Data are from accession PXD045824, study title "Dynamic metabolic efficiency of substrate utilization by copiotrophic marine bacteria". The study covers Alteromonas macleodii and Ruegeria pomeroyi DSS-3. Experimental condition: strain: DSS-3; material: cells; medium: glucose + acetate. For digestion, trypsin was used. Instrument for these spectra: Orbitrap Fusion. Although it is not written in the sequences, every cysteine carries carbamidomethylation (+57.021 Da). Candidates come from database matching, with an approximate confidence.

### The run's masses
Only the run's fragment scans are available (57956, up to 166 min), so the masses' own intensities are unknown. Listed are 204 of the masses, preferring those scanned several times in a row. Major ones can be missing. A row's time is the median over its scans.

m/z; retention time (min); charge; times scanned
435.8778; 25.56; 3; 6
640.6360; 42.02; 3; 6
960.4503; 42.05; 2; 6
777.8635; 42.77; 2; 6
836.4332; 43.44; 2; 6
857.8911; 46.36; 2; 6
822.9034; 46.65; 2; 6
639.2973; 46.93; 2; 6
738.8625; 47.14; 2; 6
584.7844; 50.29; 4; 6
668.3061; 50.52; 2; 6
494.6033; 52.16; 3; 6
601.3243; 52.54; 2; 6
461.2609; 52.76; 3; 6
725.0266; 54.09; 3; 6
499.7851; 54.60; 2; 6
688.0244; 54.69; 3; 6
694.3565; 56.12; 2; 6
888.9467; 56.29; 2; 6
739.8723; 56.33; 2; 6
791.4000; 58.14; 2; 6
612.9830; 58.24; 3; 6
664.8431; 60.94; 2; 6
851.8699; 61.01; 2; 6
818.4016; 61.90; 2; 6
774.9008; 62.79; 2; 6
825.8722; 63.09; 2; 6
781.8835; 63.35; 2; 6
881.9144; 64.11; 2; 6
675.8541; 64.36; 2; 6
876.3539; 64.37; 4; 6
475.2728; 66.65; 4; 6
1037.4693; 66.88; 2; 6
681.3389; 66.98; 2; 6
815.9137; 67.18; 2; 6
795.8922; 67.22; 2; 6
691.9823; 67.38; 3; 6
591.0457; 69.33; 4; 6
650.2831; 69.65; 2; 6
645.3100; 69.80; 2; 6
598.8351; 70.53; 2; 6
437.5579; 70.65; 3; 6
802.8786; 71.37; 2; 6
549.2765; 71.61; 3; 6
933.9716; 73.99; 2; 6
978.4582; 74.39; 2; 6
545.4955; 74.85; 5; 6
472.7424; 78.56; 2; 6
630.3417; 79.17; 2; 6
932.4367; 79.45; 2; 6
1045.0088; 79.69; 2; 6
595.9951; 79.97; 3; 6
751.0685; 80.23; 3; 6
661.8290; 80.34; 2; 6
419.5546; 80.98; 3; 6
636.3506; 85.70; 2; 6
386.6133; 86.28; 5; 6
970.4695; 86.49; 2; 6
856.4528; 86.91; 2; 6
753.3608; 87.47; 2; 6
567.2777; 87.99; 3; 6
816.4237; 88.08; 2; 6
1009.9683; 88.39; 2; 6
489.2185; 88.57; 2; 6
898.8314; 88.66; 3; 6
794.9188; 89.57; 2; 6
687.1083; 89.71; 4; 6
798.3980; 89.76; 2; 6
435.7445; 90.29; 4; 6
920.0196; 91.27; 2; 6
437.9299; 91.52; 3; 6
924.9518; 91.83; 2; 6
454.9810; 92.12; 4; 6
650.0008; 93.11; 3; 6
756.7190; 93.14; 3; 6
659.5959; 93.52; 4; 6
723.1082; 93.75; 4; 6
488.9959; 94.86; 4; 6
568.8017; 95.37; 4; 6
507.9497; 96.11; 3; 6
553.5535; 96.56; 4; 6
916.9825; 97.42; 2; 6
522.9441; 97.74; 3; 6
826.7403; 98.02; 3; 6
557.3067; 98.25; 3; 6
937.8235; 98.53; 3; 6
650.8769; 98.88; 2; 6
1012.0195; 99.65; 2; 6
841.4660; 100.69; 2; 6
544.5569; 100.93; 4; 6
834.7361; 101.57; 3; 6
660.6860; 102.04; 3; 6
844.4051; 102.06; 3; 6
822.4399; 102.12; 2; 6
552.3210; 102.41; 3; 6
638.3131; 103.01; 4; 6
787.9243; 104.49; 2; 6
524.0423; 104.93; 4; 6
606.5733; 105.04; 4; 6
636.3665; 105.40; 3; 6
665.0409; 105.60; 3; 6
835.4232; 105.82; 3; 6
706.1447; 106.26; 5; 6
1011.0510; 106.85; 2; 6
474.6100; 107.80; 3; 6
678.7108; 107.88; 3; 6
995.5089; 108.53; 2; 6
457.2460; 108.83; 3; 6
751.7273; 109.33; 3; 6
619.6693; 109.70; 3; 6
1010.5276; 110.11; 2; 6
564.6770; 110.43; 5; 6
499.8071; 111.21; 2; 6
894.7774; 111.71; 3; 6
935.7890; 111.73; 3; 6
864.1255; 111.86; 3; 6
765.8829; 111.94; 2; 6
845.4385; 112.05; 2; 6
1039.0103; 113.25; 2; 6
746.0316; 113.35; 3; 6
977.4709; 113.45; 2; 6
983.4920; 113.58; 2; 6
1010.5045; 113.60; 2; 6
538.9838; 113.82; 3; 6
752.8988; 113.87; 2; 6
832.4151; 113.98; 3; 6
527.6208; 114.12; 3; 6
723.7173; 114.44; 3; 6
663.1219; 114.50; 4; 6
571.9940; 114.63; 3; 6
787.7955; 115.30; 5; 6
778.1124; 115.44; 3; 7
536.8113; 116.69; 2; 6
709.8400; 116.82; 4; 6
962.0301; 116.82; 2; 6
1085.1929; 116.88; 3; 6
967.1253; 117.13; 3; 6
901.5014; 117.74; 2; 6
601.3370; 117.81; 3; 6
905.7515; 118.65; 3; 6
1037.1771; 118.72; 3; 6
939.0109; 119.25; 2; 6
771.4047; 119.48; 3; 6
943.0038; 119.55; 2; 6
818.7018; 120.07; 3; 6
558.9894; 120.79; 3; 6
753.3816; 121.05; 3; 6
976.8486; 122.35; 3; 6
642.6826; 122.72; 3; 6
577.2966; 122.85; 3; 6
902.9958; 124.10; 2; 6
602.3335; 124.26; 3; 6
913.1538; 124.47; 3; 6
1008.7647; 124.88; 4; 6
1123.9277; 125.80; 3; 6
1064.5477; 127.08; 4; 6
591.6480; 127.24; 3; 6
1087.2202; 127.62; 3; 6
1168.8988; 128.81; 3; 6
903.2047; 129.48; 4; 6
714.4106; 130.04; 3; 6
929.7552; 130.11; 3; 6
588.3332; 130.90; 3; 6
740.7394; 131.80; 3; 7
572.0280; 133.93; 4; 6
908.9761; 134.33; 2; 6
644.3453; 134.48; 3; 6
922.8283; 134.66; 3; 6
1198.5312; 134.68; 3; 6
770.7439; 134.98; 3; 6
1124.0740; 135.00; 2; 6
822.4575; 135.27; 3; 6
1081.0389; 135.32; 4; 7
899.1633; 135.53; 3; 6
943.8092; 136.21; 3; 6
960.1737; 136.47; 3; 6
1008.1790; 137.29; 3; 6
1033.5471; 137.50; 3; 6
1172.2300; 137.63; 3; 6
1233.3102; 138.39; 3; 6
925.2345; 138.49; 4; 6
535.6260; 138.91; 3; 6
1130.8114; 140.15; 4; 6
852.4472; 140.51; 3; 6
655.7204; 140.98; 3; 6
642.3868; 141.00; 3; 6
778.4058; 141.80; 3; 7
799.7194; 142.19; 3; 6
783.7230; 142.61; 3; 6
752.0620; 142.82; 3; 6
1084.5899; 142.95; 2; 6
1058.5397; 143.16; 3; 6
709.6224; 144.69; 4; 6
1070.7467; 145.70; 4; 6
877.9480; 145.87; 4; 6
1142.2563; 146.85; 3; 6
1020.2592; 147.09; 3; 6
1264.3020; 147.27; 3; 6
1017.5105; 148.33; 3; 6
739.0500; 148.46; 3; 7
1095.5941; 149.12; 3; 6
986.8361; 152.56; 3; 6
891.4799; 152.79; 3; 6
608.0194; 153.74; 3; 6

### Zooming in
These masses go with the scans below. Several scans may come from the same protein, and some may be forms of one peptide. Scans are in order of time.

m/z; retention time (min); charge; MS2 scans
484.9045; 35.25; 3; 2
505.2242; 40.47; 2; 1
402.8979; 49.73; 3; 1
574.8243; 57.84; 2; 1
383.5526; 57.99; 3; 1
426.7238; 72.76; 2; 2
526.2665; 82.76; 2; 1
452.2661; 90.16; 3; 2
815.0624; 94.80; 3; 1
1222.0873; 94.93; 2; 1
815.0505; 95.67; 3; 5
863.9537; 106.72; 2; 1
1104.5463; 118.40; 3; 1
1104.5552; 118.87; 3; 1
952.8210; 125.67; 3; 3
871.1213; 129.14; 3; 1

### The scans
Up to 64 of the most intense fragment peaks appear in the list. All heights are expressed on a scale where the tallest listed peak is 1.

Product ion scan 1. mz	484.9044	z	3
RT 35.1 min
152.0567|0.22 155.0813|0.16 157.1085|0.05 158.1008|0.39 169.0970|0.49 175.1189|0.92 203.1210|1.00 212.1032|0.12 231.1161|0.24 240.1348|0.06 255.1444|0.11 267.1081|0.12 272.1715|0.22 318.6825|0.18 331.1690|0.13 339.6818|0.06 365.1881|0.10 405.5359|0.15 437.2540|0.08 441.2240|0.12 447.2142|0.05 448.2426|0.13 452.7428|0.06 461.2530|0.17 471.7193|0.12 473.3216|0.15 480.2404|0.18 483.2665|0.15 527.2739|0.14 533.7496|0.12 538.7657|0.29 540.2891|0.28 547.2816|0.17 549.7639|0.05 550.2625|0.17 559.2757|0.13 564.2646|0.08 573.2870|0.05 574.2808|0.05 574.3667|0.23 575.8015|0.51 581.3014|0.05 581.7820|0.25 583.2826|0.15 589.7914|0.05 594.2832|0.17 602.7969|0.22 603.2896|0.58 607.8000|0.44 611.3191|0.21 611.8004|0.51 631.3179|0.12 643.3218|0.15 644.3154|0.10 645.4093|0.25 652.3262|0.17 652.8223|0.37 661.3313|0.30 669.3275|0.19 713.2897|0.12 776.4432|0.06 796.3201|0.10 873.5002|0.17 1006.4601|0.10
Peak identities: y1 175.1189; y5^2+ 318.6825; y7^2+ 461.2530; y9^2+ 547.2816; y9^3+ 365.1881; y10^2+ 611.8004; y11^2+ 661.3313; y11^3+ 441.2240; b2 231.1161; y1-H2O 157.1085; y7-NH3^2+ 452.7428; y9-NH3^2+ 538.7657; y10-H2O^2+ 602.7969; y10-NH3^2+ 603.2896; y11-H2O^2+ 652.3262; y11-NH3^2+ 652.8223; a2 203.1210
Proposed peptide: MVEGDREAAYRR - very strong, 99%

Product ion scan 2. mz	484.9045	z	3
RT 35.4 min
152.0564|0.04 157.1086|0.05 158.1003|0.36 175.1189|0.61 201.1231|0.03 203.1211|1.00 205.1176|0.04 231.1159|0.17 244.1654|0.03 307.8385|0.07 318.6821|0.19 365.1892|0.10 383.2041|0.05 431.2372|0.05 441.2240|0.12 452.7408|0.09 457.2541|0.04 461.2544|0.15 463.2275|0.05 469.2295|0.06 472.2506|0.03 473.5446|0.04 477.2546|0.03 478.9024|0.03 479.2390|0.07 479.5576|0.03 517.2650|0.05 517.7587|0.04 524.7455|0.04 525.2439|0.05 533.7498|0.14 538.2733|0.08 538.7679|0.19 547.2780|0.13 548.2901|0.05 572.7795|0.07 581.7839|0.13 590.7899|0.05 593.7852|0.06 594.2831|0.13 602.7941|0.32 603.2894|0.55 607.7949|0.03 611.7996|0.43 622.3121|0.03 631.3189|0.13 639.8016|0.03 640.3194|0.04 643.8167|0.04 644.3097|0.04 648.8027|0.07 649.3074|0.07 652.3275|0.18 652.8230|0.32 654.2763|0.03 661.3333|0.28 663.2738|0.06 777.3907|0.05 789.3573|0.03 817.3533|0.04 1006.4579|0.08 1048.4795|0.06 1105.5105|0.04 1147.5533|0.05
The same precursor as scan 1 and at about the same time. Shared peaks include scan 1's y1, y5^2+, y7^2+, y9^2+, y9^3+, y10^2+, y11^2+ and y11^3+.
Peak identities: y1 175.1189; y5^2+ 318.6821; y6^2+ 383.2041; y7^2+ 461.2544; y9^2+ 547.2780; y9^3+ 365.1892; y10^2+ 611.7996; y11^2+ 661.3333; y11^3+ 441.2240; b2 231.1159; b7 817.3533; b11^2+ 639.8016; y1-H2O 157.1086; y3-NH3 477.2546; y4-NH3 548.2901; y7-NH3^2+ 452.7408; y9-H2O^2+ 538.2733; y9-NH3^2+ 538.7679; y10-H2O^2+ 602.7941; y10-NH3^2+ 603.2894; y11-H2O^2+ 652.3275; y11-NH3^2+ 652.8230; a2 203.1211; a7 789.3573; precursor-H2O^3+ 478.9024
Proposed peptide: MVEGDREAAYRR - very strong, 99%

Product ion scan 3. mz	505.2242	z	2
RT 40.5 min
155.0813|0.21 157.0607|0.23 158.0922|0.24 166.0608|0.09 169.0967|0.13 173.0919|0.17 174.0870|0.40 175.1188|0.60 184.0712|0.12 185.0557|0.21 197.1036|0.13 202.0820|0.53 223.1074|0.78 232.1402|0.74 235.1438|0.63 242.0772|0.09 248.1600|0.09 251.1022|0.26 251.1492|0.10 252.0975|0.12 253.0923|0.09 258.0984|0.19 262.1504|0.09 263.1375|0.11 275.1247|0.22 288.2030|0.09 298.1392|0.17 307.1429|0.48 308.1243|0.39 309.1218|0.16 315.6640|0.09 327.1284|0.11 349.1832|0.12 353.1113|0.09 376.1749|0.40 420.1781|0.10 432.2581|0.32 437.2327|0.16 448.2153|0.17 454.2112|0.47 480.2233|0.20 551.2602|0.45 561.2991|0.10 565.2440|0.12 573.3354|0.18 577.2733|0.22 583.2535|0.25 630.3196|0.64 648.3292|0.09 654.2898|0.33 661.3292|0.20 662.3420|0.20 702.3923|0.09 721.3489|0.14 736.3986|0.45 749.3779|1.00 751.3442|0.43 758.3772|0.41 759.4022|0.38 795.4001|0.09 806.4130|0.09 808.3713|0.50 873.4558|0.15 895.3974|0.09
Peak identities: y2 307.1429; y3 454.2112; y4 583.2535; y5 654.2898; y6 751.3442; y6^2+ 376.1749; y7 808.3713; y8 895.3974; b2 202.0820; y4-H2O 565.2440; b2-H2O 184.0712; b2-NH3 185.0557; b3-NH3 242.0772; a2 174.0870; int PAE 298.1392
Proposed peptide: NSGPAEFCK - very strong, 99%
Further peaks fit a co-eluting peptide: GRFTDSGLR, 2+, precursor 504.76. Ions: y1 175.1188; y2 288.2030; y4 432.2581; b5 577.2733; y6 648.3292; y7 795.4001

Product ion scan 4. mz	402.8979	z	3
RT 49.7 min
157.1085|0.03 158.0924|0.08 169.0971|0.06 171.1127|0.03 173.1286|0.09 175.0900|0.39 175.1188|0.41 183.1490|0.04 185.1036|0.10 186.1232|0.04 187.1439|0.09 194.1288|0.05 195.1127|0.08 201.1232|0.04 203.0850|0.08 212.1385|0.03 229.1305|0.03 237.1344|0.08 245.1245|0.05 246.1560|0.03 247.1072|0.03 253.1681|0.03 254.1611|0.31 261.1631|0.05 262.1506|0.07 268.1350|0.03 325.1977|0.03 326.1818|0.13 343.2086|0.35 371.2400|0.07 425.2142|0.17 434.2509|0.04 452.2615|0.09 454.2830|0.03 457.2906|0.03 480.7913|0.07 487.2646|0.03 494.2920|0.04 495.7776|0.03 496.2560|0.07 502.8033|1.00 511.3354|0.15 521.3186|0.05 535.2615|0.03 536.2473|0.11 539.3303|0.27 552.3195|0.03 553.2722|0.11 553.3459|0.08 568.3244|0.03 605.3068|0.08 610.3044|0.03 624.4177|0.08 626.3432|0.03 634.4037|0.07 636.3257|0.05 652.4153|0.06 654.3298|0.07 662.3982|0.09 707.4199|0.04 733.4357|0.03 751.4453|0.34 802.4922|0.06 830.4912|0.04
Peak identities: y1 175.1188; y2 246.1560; y3 343.2086; y5 553.3459; y7 751.4453; y9^2+ 502.8033; y10^2+ 568.3244; b2 203.0850; y1-H2O 157.1085; y1-NH3 158.0924; y2-NH3 229.1305; y3-H2O 325.1977; y3-NH3 326.1818; y7-H2O 733.4357; y9-NH3^2+ 494.2920; b6-H2O 636.3257; a2 175.0900; int PA 169.0971; int PR 254.1611; int PRPT 452.2615; int PRPTPL 662.3982
Proposed peptide: AMPRPTPLPAR - very strong, 99%

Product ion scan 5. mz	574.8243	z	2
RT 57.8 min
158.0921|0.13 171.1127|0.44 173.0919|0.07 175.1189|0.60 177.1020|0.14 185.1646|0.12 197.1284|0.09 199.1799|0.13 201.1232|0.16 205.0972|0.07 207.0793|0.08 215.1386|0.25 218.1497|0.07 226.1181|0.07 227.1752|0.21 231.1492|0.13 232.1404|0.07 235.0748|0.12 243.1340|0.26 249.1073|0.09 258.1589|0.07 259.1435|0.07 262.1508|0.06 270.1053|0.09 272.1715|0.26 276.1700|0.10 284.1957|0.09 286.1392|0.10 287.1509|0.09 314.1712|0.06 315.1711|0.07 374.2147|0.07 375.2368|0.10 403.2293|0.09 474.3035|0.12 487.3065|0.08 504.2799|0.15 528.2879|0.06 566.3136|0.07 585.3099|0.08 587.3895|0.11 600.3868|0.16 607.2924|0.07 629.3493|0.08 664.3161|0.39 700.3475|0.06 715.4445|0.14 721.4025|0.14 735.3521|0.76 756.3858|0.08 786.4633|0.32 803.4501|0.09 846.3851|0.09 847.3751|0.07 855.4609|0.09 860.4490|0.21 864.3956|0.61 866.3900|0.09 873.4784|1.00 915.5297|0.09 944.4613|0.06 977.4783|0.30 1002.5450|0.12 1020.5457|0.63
Peak identities: y1 175.1189; y3 374.2147; y5 600.3868; y8 873.4784; y9 1020.5457; b2 276.1700; y1-NH3 158.0921; y8-H2O 855.4609; y9-H2O 1002.5450; b2-H2O 258.1589; b2-NH3 259.1435; precursor-NH3^2+ 566.3136
Proposed peptide: KFSGELLQAR - very strong, 99%
Further peaks fit a co-eluting peptide: AVIEAGNNFGR, 2+, precursor 574.29. Ions: b2 171.1127; y2 232.1404; b3 284.1957; y5 607.2924; y6 664.3161; y7 735.3521; y8 864.3956; y9 977.4783

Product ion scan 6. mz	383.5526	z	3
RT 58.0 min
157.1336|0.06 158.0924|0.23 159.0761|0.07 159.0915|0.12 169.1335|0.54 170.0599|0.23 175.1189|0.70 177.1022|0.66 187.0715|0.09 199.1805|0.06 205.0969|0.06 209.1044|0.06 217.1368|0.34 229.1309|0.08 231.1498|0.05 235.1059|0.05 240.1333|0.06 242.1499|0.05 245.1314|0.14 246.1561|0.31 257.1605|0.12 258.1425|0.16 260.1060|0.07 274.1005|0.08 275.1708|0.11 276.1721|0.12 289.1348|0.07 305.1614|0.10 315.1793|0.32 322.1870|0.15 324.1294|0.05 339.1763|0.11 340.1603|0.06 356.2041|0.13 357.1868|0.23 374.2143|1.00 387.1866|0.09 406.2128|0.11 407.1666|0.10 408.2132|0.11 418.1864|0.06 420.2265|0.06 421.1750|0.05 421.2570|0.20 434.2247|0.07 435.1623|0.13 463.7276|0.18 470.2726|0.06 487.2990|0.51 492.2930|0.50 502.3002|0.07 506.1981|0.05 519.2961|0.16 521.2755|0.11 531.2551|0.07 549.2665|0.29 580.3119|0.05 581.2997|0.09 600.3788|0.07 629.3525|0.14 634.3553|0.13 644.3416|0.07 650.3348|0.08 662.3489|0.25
The same neutral mass as scan 5, at another charge and at about the same time. Recurring here: that scan's b2, y1, y3 and y5.
Peak identities: y1 175.1189; y2 246.1561; y3 374.2143; y4 487.2990; y5 600.3788; b2 276.1721; b4 420.2265; b5 549.2665; b6 662.3489; y1-NH3 158.0924; y2-NH3 229.1309; y3-H2O 356.2041; y3-NH3 357.1868; y4-NH3 470.2726; b5-H2O 531.2551; b6-H2O 644.3416; a5 521.2755; a6 634.3553; int SGEL 387.1866; int FSGE 421.1750
Proposed peptide: KFSGELLQAR - very strong, 99%

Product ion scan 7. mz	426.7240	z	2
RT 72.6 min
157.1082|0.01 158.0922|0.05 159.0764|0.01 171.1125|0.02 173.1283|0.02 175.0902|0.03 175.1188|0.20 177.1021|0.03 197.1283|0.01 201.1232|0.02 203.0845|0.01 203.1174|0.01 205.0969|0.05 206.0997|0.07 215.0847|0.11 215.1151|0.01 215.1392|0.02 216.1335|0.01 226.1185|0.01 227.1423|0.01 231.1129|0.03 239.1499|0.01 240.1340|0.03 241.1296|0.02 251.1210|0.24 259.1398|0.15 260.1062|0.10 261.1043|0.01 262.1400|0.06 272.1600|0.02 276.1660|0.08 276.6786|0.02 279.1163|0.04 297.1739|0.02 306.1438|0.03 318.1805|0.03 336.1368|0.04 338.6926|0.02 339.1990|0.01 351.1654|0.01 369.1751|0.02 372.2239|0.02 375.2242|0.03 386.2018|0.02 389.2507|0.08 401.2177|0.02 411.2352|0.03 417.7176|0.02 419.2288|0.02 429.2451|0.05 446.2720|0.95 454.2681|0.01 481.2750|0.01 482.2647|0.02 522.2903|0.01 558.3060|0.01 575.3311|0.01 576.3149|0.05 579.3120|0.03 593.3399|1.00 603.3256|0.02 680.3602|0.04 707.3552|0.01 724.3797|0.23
Peak identities: y1 175.1188; y2 276.1660; y3 389.2507; y4 446.2720; y5 593.3399; y5^2+ 297.1739; y6 724.3797; b3 260.1062; y1-H2O 157.1082; y1-NH3 158.0922; y2-NH3 259.1398; y3-NH3 372.2239; y4-NH3 429.2451; y5-H2O 575.3311; y5-NH3 576.3149; y6-NH3 707.3552; precursor-H2O^2+ 417.7176; int GL 171.1125; int AM-CO 175.0902; int FG-CO 177.1021; int LT-H2O 197.1283; int AM 203.0845; int FG 205.0969; int LT 215.1392; int MF-CO 251.1210; int GLT 272.1600; int MF 279.1163; int FGL 318.1805; int MFG 336.1368; int FGLT 419.2288
Proposed peptide: GAMFGLTR - very strong, 99%
Further peaks fit a co-eluting peptide: QKEIVTGFLDK, 3+, precursor 426.58. Ions: y2 262.1400; y3 375.2242; b3 386.2018; y4 522.2903; y5 579.3120; y6 680.3602

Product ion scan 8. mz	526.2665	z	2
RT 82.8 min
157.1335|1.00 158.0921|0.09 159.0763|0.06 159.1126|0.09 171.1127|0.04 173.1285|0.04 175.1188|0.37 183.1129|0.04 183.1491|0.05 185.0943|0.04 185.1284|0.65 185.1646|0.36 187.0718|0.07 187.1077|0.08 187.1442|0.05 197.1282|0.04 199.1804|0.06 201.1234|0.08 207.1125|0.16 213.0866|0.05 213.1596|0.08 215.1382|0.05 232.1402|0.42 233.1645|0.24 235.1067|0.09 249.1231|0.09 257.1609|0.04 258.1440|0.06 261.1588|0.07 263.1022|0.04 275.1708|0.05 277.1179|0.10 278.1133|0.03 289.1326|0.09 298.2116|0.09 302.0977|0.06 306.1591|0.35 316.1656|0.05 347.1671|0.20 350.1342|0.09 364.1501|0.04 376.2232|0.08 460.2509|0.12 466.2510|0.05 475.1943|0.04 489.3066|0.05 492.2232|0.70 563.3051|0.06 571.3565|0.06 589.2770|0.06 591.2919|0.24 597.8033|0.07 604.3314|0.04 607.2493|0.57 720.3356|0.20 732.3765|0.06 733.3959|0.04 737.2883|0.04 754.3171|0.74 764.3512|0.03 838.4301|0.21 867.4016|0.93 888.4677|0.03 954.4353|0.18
Peak identities: y1 175.1188; y2 306.1591; y4 492.2232; y5 607.2493; y6 754.3171; y7 867.4016; b2 185.1284; b3 298.2116; y1-NH3 158.0921; y2-NH3 289.1326; y4-NH3 475.1943; y6-NH3 737.2883; a2 157.1335; int GE-CO 159.0763; int GE 187.0718; int LF-CO 233.1645; int FD-CO 235.1067; int LF 261.1588; int FD 263.1022; int DGE 302.0977
Proposed peptide: AILFDGEMR - very strong, 99%

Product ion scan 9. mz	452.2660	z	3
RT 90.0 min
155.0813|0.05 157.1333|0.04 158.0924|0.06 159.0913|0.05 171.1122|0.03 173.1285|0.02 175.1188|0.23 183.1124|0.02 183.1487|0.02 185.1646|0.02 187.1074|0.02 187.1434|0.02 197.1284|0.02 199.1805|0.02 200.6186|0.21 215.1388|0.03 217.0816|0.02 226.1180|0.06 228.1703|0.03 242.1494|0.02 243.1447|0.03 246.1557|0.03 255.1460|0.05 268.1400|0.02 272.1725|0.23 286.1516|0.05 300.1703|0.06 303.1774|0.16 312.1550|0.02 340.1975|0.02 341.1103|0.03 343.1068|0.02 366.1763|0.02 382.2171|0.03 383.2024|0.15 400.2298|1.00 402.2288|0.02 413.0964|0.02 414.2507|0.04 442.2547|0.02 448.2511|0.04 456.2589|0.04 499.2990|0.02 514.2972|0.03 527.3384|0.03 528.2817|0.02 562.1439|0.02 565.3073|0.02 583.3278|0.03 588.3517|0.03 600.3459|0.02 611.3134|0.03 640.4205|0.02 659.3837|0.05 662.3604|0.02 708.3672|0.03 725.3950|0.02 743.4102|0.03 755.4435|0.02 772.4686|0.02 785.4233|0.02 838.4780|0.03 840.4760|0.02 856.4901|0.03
Peak identities: y1 175.1188; y2 246.1557; y3 303.1774; y4 400.2298; y4^2+ 200.6186; y5 499.2990; y6 600.3459; b2 228.1703; b3 414.2507; b4 527.3384; b5 640.4205; b6 755.4435; b7 856.4901; y1-NH3 158.0924; y3-NH3 286.1516; y4-H2O 382.2171; y4-NH3 383.2024; b7-H2O 838.4780; int PG 155.0813; int VP 197.1284; int DT 217.0816; int PGA 226.1180; int WI 300.1703; int WILD 528.2817; imm(W) 159.0913
Proposed peptide: VKWILDTVPGAR - very strong, 99%

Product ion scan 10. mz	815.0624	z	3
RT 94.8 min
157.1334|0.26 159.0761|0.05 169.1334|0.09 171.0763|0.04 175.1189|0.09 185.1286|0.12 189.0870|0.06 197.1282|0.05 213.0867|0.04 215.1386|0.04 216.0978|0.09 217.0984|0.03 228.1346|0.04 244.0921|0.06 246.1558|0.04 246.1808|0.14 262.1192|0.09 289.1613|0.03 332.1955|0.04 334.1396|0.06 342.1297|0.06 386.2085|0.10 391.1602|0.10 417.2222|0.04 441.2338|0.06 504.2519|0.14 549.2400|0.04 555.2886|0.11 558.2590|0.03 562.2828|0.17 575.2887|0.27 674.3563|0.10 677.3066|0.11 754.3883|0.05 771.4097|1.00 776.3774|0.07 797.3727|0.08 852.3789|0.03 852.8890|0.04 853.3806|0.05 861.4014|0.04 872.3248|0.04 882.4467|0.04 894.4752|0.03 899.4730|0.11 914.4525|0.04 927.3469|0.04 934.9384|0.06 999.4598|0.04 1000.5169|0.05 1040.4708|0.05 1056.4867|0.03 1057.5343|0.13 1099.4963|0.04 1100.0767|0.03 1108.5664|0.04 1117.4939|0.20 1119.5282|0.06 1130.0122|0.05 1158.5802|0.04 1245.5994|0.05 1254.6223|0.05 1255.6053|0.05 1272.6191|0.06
Peak identities: y1 175.1189; y2 289.1613; y3 417.2222; y4 504.2519; y5 575.2887; y6 674.3563; y7 771.4097; y7^2+ 386.2085; y8 899.4730; y9 1000.5169; y10 1057.5343; y11 1158.5802; y12 1272.6191; b2 189.0870; y5-NH3 558.2590; y7-NH3 754.3883; y8-NH3 882.4467; y8-H2O^2+ 441.2338; y12-H2O 1254.6223; y12-NH3 1255.6053; y21-NH3^2+ 1119.5282; b2-H2O 171.0763; b3-H2O 334.1396; b4-H2O 391.1602; int GT 159.0761; int PV-CO 169.1334; int PV 197.1282; int NT 216.0978; int LN 228.1346
Proposed peptide: STYGTGCFALLNTGTQPVASQNR - very strong, 99%
Further peaks fit a co-eluting peptide: AIFNEFQGGSFKPEDVDGSGDVK, 3+, precursor 815.05. Ions: b2 185.1286; y2 246.1808; b3 332.1955; y6 562.2828; y7 677.3066; y8 776.3774; y11 1117.4939; y12 1245.5994

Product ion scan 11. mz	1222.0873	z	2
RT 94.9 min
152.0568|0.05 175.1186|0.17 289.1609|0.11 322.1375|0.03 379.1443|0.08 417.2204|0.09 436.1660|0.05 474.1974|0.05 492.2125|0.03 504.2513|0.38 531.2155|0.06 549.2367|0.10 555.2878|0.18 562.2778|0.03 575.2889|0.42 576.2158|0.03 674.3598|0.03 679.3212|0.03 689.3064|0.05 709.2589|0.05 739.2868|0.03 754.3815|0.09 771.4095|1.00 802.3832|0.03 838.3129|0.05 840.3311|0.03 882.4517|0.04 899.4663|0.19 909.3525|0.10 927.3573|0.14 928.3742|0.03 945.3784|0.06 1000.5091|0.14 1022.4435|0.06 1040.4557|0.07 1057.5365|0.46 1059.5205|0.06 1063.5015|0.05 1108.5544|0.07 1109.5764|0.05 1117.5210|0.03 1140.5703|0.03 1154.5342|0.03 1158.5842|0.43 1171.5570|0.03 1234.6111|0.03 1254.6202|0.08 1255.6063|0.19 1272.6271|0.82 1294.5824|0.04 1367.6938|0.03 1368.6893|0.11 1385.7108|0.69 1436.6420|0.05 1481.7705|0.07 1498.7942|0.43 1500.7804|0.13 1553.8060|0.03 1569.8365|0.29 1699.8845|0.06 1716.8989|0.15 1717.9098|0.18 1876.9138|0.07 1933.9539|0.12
The same neutral mass as scan 10, at another charge and at about the same time. Shared peaks include that scan's y5, y6, y7, y8, y9, y10, y11 and y12.
Peak identities: y1 175.1186; y2 289.1609; y3 417.2204; y4 504.2513; y5 575.2889; y6 674.3598; y7 771.4095; y8 899.4663; y9 1000.5091; y10 1057.5365; y11 1158.5842; y12 1272.6271; y13 1385.7108; y14 1498.7942; y15 1569.8365; y16 1716.8989; y17 1876.9138; y18 1933.9539; b9 945.3784; y7-NH3 754.3815; y11-H2O 1140.5703; y12-H2O 1254.6202; y12-NH3 1255.6063; y13-H2O 1367.6938; y13-NH3 1368.6893; y14-NH3 1481.7705; y16-NH3 1699.8845; b5-H2O 492.2125; b7-H2O 709.2589; b9-H2O 927.3573; b10-H2O 1040.4557; int TYG 322.1375; int CFA 379.1443; int GCFA 436.1660; y16 iso1 1717.9098
Proposed peptide: STYGTGCFALLNTGTQPVASQNR - very strong, 99%

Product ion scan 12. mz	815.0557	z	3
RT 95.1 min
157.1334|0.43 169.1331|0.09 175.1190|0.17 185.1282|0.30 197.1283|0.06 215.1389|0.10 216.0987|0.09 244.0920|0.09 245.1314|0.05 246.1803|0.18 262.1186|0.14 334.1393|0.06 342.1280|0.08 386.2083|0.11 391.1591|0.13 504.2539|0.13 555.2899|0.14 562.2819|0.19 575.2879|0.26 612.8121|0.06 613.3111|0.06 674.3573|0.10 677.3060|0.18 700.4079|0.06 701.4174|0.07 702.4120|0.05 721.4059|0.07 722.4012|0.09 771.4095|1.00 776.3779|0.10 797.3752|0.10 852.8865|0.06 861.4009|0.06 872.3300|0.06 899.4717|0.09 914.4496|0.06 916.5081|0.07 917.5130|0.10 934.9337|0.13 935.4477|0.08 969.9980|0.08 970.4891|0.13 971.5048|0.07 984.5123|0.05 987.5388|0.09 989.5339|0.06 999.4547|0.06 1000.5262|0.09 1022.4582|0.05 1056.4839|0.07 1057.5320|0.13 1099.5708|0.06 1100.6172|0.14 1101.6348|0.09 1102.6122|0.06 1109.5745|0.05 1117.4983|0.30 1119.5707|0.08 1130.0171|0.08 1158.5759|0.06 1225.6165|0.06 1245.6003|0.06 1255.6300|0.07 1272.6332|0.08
Same neutral mass as scan 11, at another charge and at about the same time. The peaks in common include scan 11's y5, y6, y7, y8, y9, y10, y11 and y12.
Peak identities: y1 175.1190; y4 504.2539; y5 575.2879; y6 674.3573; y7 771.4095; y7^2+ 386.2083; y8 899.4717; y9 1000.5262; y10 1057.5320; y11 1158.5759; y12 1272.6332; b3-H2O 334.1393; b4-H2O 391.1591; int GTG 216.0987
Proposed peptide: STYGTGCFALLNTGTQPVASQNR - strong, 90%
Further peaks fit a co-eluting peptide: AIFNEFQGGSFKPEDVDGSGDVK, 3+, precursor 815.05. Ions: b2 185.1282; y2 246.1803; y6 562.2819; y7 677.3060; y8 776.3779; y11 1117.4983; y12 1245.6003

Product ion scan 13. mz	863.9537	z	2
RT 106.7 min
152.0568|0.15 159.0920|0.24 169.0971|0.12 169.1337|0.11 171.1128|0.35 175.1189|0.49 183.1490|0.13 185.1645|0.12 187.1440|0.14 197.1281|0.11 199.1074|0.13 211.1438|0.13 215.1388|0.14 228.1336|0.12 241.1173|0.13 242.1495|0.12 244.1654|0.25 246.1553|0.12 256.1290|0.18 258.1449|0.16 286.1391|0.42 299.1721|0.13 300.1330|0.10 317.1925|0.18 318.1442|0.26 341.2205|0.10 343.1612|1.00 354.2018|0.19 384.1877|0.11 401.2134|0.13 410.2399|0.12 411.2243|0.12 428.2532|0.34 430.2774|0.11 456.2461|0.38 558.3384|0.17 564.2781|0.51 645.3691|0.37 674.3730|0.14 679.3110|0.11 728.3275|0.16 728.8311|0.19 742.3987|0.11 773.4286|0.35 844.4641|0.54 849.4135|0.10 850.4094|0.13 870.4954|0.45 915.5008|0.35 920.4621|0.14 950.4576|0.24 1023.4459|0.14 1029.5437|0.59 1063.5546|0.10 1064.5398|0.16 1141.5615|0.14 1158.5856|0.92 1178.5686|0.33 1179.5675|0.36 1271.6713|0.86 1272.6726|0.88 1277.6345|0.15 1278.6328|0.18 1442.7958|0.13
Peak identities: y1 175.1189; y2 246.1553; y3 317.1925; y4 430.2774; y6 558.3384; y7 645.3691; y8 773.4286; y9 844.4641; y10 915.5008; y11 1029.5437; y12 1158.5856; y13 1271.6713; b3 286.1391; b4 343.1612; b5 456.2461; y12-NH3 1141.5615; b11-H2O 1064.5398; a3 258.1449; a5 428.2532; int GL 171.1128; int GLG 228.1336; int GAL 242.1495; int GLGI 341.2205; y13 iso1 1272.6726
Proposed peptide: DGLGIIENAAQSGALAAR - very strong, 99%
Further peaks fit a co-eluting peptide: FSTLVDITAVDYPER, 2+, precursor 863.44. Ions: y3 401.2134; y4 564.2781; y7 849.4135; y8 950.4576; y10 1178.5686; y11 1277.6345

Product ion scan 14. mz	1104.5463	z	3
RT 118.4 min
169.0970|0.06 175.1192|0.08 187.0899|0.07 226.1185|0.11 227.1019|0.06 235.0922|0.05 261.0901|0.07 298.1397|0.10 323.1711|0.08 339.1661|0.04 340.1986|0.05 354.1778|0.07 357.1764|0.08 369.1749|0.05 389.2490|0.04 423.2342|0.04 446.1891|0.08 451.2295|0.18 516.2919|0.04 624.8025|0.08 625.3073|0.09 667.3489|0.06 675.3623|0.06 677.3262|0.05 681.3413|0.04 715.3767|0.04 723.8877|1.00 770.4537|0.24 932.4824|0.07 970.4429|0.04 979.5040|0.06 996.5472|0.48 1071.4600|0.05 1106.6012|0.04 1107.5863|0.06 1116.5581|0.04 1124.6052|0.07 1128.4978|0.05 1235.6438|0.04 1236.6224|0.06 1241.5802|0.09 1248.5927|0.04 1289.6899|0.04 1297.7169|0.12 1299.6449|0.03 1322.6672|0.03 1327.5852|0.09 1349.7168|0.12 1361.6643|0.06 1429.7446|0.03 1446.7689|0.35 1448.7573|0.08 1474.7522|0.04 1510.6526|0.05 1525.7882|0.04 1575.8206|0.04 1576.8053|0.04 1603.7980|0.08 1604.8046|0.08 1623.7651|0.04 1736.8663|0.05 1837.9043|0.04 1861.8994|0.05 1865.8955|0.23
Peak identities: y1 175.1192; y3 389.2490; y7 770.4537; y9 996.5472; y10 1124.6052; y12 1349.7168; y12^2+ 675.3623; y13 1446.7689; y13^2+ 723.8877; y14 1575.8206; b11 1128.4978; b12 1241.5802; b16 1623.7651; b18 1865.8955; y10-H2O 1106.6012; y10-NH3 1107.5863; y11-NH3 1235.6438; y13-NH3 1429.7446; y13-NH3^2+ 715.3767; a2 235.0922; a18 1837.9043; int PA 169.0970; int PQ 226.1185; int EP 227.1019; int PAE 298.1397; int PPQ 323.1711; int PQQ 354.1778; int PAEA 369.1749; int PPQQ 451.2295; int PPQQPE 677.3262
Proposed peptide: MMPAEAFGVHGIGPDILEPPQQPEPGQVTLR - strong, 90%

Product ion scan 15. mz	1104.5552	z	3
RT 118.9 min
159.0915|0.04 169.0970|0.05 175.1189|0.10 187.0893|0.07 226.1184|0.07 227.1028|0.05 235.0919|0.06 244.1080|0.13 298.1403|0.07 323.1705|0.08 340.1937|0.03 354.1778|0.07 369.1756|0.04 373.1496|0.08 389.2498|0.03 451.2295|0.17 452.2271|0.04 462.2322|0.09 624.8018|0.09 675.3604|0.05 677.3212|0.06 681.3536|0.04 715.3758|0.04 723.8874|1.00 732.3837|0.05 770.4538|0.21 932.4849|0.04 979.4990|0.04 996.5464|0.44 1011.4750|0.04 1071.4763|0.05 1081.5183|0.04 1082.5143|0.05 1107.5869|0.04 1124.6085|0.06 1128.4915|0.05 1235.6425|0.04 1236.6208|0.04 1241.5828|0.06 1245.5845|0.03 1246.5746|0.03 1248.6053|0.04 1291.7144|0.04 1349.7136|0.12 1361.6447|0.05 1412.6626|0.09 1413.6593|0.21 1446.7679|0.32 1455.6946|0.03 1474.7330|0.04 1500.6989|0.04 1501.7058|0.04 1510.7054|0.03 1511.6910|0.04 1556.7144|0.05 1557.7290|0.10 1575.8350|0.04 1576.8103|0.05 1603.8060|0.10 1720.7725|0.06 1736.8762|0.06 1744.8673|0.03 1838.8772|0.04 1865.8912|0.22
The same precursor as scan 14 and at about the same time. Recurring here: that scan's y3, y7, y9, y10, y12, y12^2+, y13 and y13^2+.
Peak identities: y1 175.1189; y3 389.2498; y7 770.4538; y9 996.5464; y10 1124.6085; y12 1349.7136; y12^2+ 675.3604; y13 1446.7679; y13^2+ 723.8874; b10 1071.4763; b11 1128.4915; b12 1241.5828; b18 1865.8912; b27^2+ 1412.6626; y10-NH3 1107.5869; y11-NH3 1235.6425; y13-NH3^2+ 715.3758; a2 235.0919; int PA 169.0970; int PQ 226.1184; int EP 227.1028; int PAE 298.1403; int PPQ 323.1705; int PQQ 354.1778; int PAEA 369.1756; int PPQQ 451.2295; int PPQQPE 677.3212
Proposed peptide: MMPAEAFGVHGIGPDILEPPQQPEPGQVTLR - strong, 90%

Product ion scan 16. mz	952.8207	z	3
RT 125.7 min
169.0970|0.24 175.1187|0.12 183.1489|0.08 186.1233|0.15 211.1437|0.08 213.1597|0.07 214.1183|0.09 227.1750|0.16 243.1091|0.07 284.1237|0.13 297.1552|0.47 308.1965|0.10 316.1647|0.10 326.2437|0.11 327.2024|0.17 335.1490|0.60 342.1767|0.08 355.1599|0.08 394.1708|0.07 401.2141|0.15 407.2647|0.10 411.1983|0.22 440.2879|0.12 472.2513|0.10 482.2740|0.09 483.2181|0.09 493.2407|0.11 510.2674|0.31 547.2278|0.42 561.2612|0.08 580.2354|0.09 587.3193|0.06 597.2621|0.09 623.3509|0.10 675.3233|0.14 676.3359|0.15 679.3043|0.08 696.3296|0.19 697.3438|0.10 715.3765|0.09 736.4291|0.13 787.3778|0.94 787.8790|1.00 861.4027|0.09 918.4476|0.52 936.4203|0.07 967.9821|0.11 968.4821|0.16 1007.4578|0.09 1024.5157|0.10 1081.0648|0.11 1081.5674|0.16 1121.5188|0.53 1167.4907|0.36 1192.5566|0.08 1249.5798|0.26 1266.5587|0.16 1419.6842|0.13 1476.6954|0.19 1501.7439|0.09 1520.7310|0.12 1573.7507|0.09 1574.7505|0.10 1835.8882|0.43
Peak identities: y1 175.1187; y2 335.1490; y4 547.2278; y5 675.3233; y6 861.4027; y8 1121.5188; y8^2+ 561.2612; y9 1192.5566; y10 1249.5798; y12 1419.6842; y13 1520.7310; y16 1835.8882; y16^2+ 918.4476; y17^2+ 967.9821; y18^2+ 1024.5157; y19^2+ 1081.0648; b3 284.1237; b4 355.1599; b5 483.2181; b6 597.2621; b7 696.3296; b6-NH3 580.2354; b7-NH3 679.3043; int PAQ 297.1552; int PAF 316.1647; int VIL 326.2437; int NVI 327.2024; int QNV 342.1767; int PAQN 411.1983; int NVIL 440.2879; int PAQNV 510.2674; int PAFTGL 587.3193; int PAQNVI 623.3509; int PYWKPD 787.3778; y17^2+ iso1 968.4821; y19^2+ iso1 1081.5674
Proposed peptide: ADPAQNVILVPAFTGLGAPYWKPDCR - very strong, 98%
Further peaks fit a co-eluting peptide: LSEPPLVCAMEGFAPER, 2+, precursor 951.96. Ions: y3 401.2141; y4 472.2513; y6 676.3359; y8 936.4203; y9 1007.4578; y10 1167.4907; y11 1266.5587; y13 1476.6954; y14 1573.7507

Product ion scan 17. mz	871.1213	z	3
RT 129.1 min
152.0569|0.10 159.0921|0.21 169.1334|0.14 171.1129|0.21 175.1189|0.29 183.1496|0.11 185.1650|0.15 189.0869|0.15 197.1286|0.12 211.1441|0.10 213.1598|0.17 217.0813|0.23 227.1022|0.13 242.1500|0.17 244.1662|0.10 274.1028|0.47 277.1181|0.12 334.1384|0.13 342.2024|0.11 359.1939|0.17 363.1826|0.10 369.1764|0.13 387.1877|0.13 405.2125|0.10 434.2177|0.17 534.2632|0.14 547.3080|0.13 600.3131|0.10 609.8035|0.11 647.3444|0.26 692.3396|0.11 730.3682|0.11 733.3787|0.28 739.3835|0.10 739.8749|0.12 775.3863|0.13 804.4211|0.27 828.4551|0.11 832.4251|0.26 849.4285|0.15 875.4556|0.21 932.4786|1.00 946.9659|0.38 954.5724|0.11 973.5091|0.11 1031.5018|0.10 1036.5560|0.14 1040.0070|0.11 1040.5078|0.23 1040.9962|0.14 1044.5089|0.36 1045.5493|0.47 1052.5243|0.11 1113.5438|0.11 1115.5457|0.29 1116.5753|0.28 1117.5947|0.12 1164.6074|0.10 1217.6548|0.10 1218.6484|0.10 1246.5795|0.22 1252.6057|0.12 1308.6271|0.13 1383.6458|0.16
Peak identities: y1 175.1189; y3 363.1826; y4 434.2177; y5 547.3080; y6 733.3787; y7 804.4211; y8 875.4556; y9 932.4786; y10 1045.5493; y12 1217.6548; b2 171.1129; b3 242.1500; b10 1036.5560; b11 1164.6074; b12^2+ 647.3444; y12-H2O^2+ 600.3131; b14-H2O^2+ 739.3835; b14-NH3^2+ 739.8749; b15-NH3^2+ 775.3863; b22-NH3^2+ 1116.5753; int PV-CO 169.1334; int PV 197.1286; imm(W) 159.0921; y12 iso1 1218.6484
Proposed peptide: LGAPVDRPVMQETTALGAAWLAGMR - very strong, 99%
Further peaks fit a co-eluting peptide: SEGLFWPLEGLHMAPDGQIGTSNR, 3+, precursor 871.42. Ions: b2 217.0813; b3 274.1028; b4 387.1877; y5 534.2632; y8 832.4251; y10 1044.5089; y11 1115.5457; y12 1246.5795; y13 1383.6458

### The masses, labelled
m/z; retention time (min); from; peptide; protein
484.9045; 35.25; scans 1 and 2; MVEGDREAAYRR; glpK
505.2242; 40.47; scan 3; NSGPAEFCK; glpK
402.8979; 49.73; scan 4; AMPRPTPLPAR; dnaQ
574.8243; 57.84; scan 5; KFSGELLQAR; Uncharacterized protein (Q5LLD9)
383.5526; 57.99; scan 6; KFSGELLQAR; Uncharacterized protein (Q5LLD9)
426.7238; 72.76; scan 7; GAMFGLTR; glpK
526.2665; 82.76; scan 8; AILFDGEMR; glpK
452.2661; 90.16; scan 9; VKWILDTVPGAR; glpK
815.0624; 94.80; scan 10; STYGTGCFALLNTGTQPVASQNR; glpK
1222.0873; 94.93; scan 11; STYGTGCFALLNTGTQPVASQNR; glpK
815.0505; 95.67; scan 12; STYGTGCFALLNTGTQPVASQNR; glpK
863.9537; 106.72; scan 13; DGLGIIENAAQSGALAAR; glpK
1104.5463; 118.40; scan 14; MMPAEAFGVHGIGPDILEPPQQPEPGQVTLR; dnaQ
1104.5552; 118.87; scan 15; MMPAEAFGVHGIGPDILEPPQQPEPGQVTLR; dnaQ
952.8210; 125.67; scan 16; ADPAQNVILVPAFTGLGAPYWKPDCR; glpK
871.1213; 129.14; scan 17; LGAPVDRPVMQETTALGAAWLAGMR; glpK

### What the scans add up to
- Scans 1, 2, 3, 7, 8, 9, 10, 11, 12, 13, 16 and 17: 9 peptides of Glycerol kinase (glpK, Q5LWR1). These scans cover residues 16-24, 139-150, 258-280, 313-373, 422-446 and 470-481 of its 492 residues.
- Scans 4, 14 and 15: 2 peptides of DNA polymerase III subunit epsilon (dnaQ, Q5LLN3). These scans cover residues 48-78 and 206-216 of its 241 residues.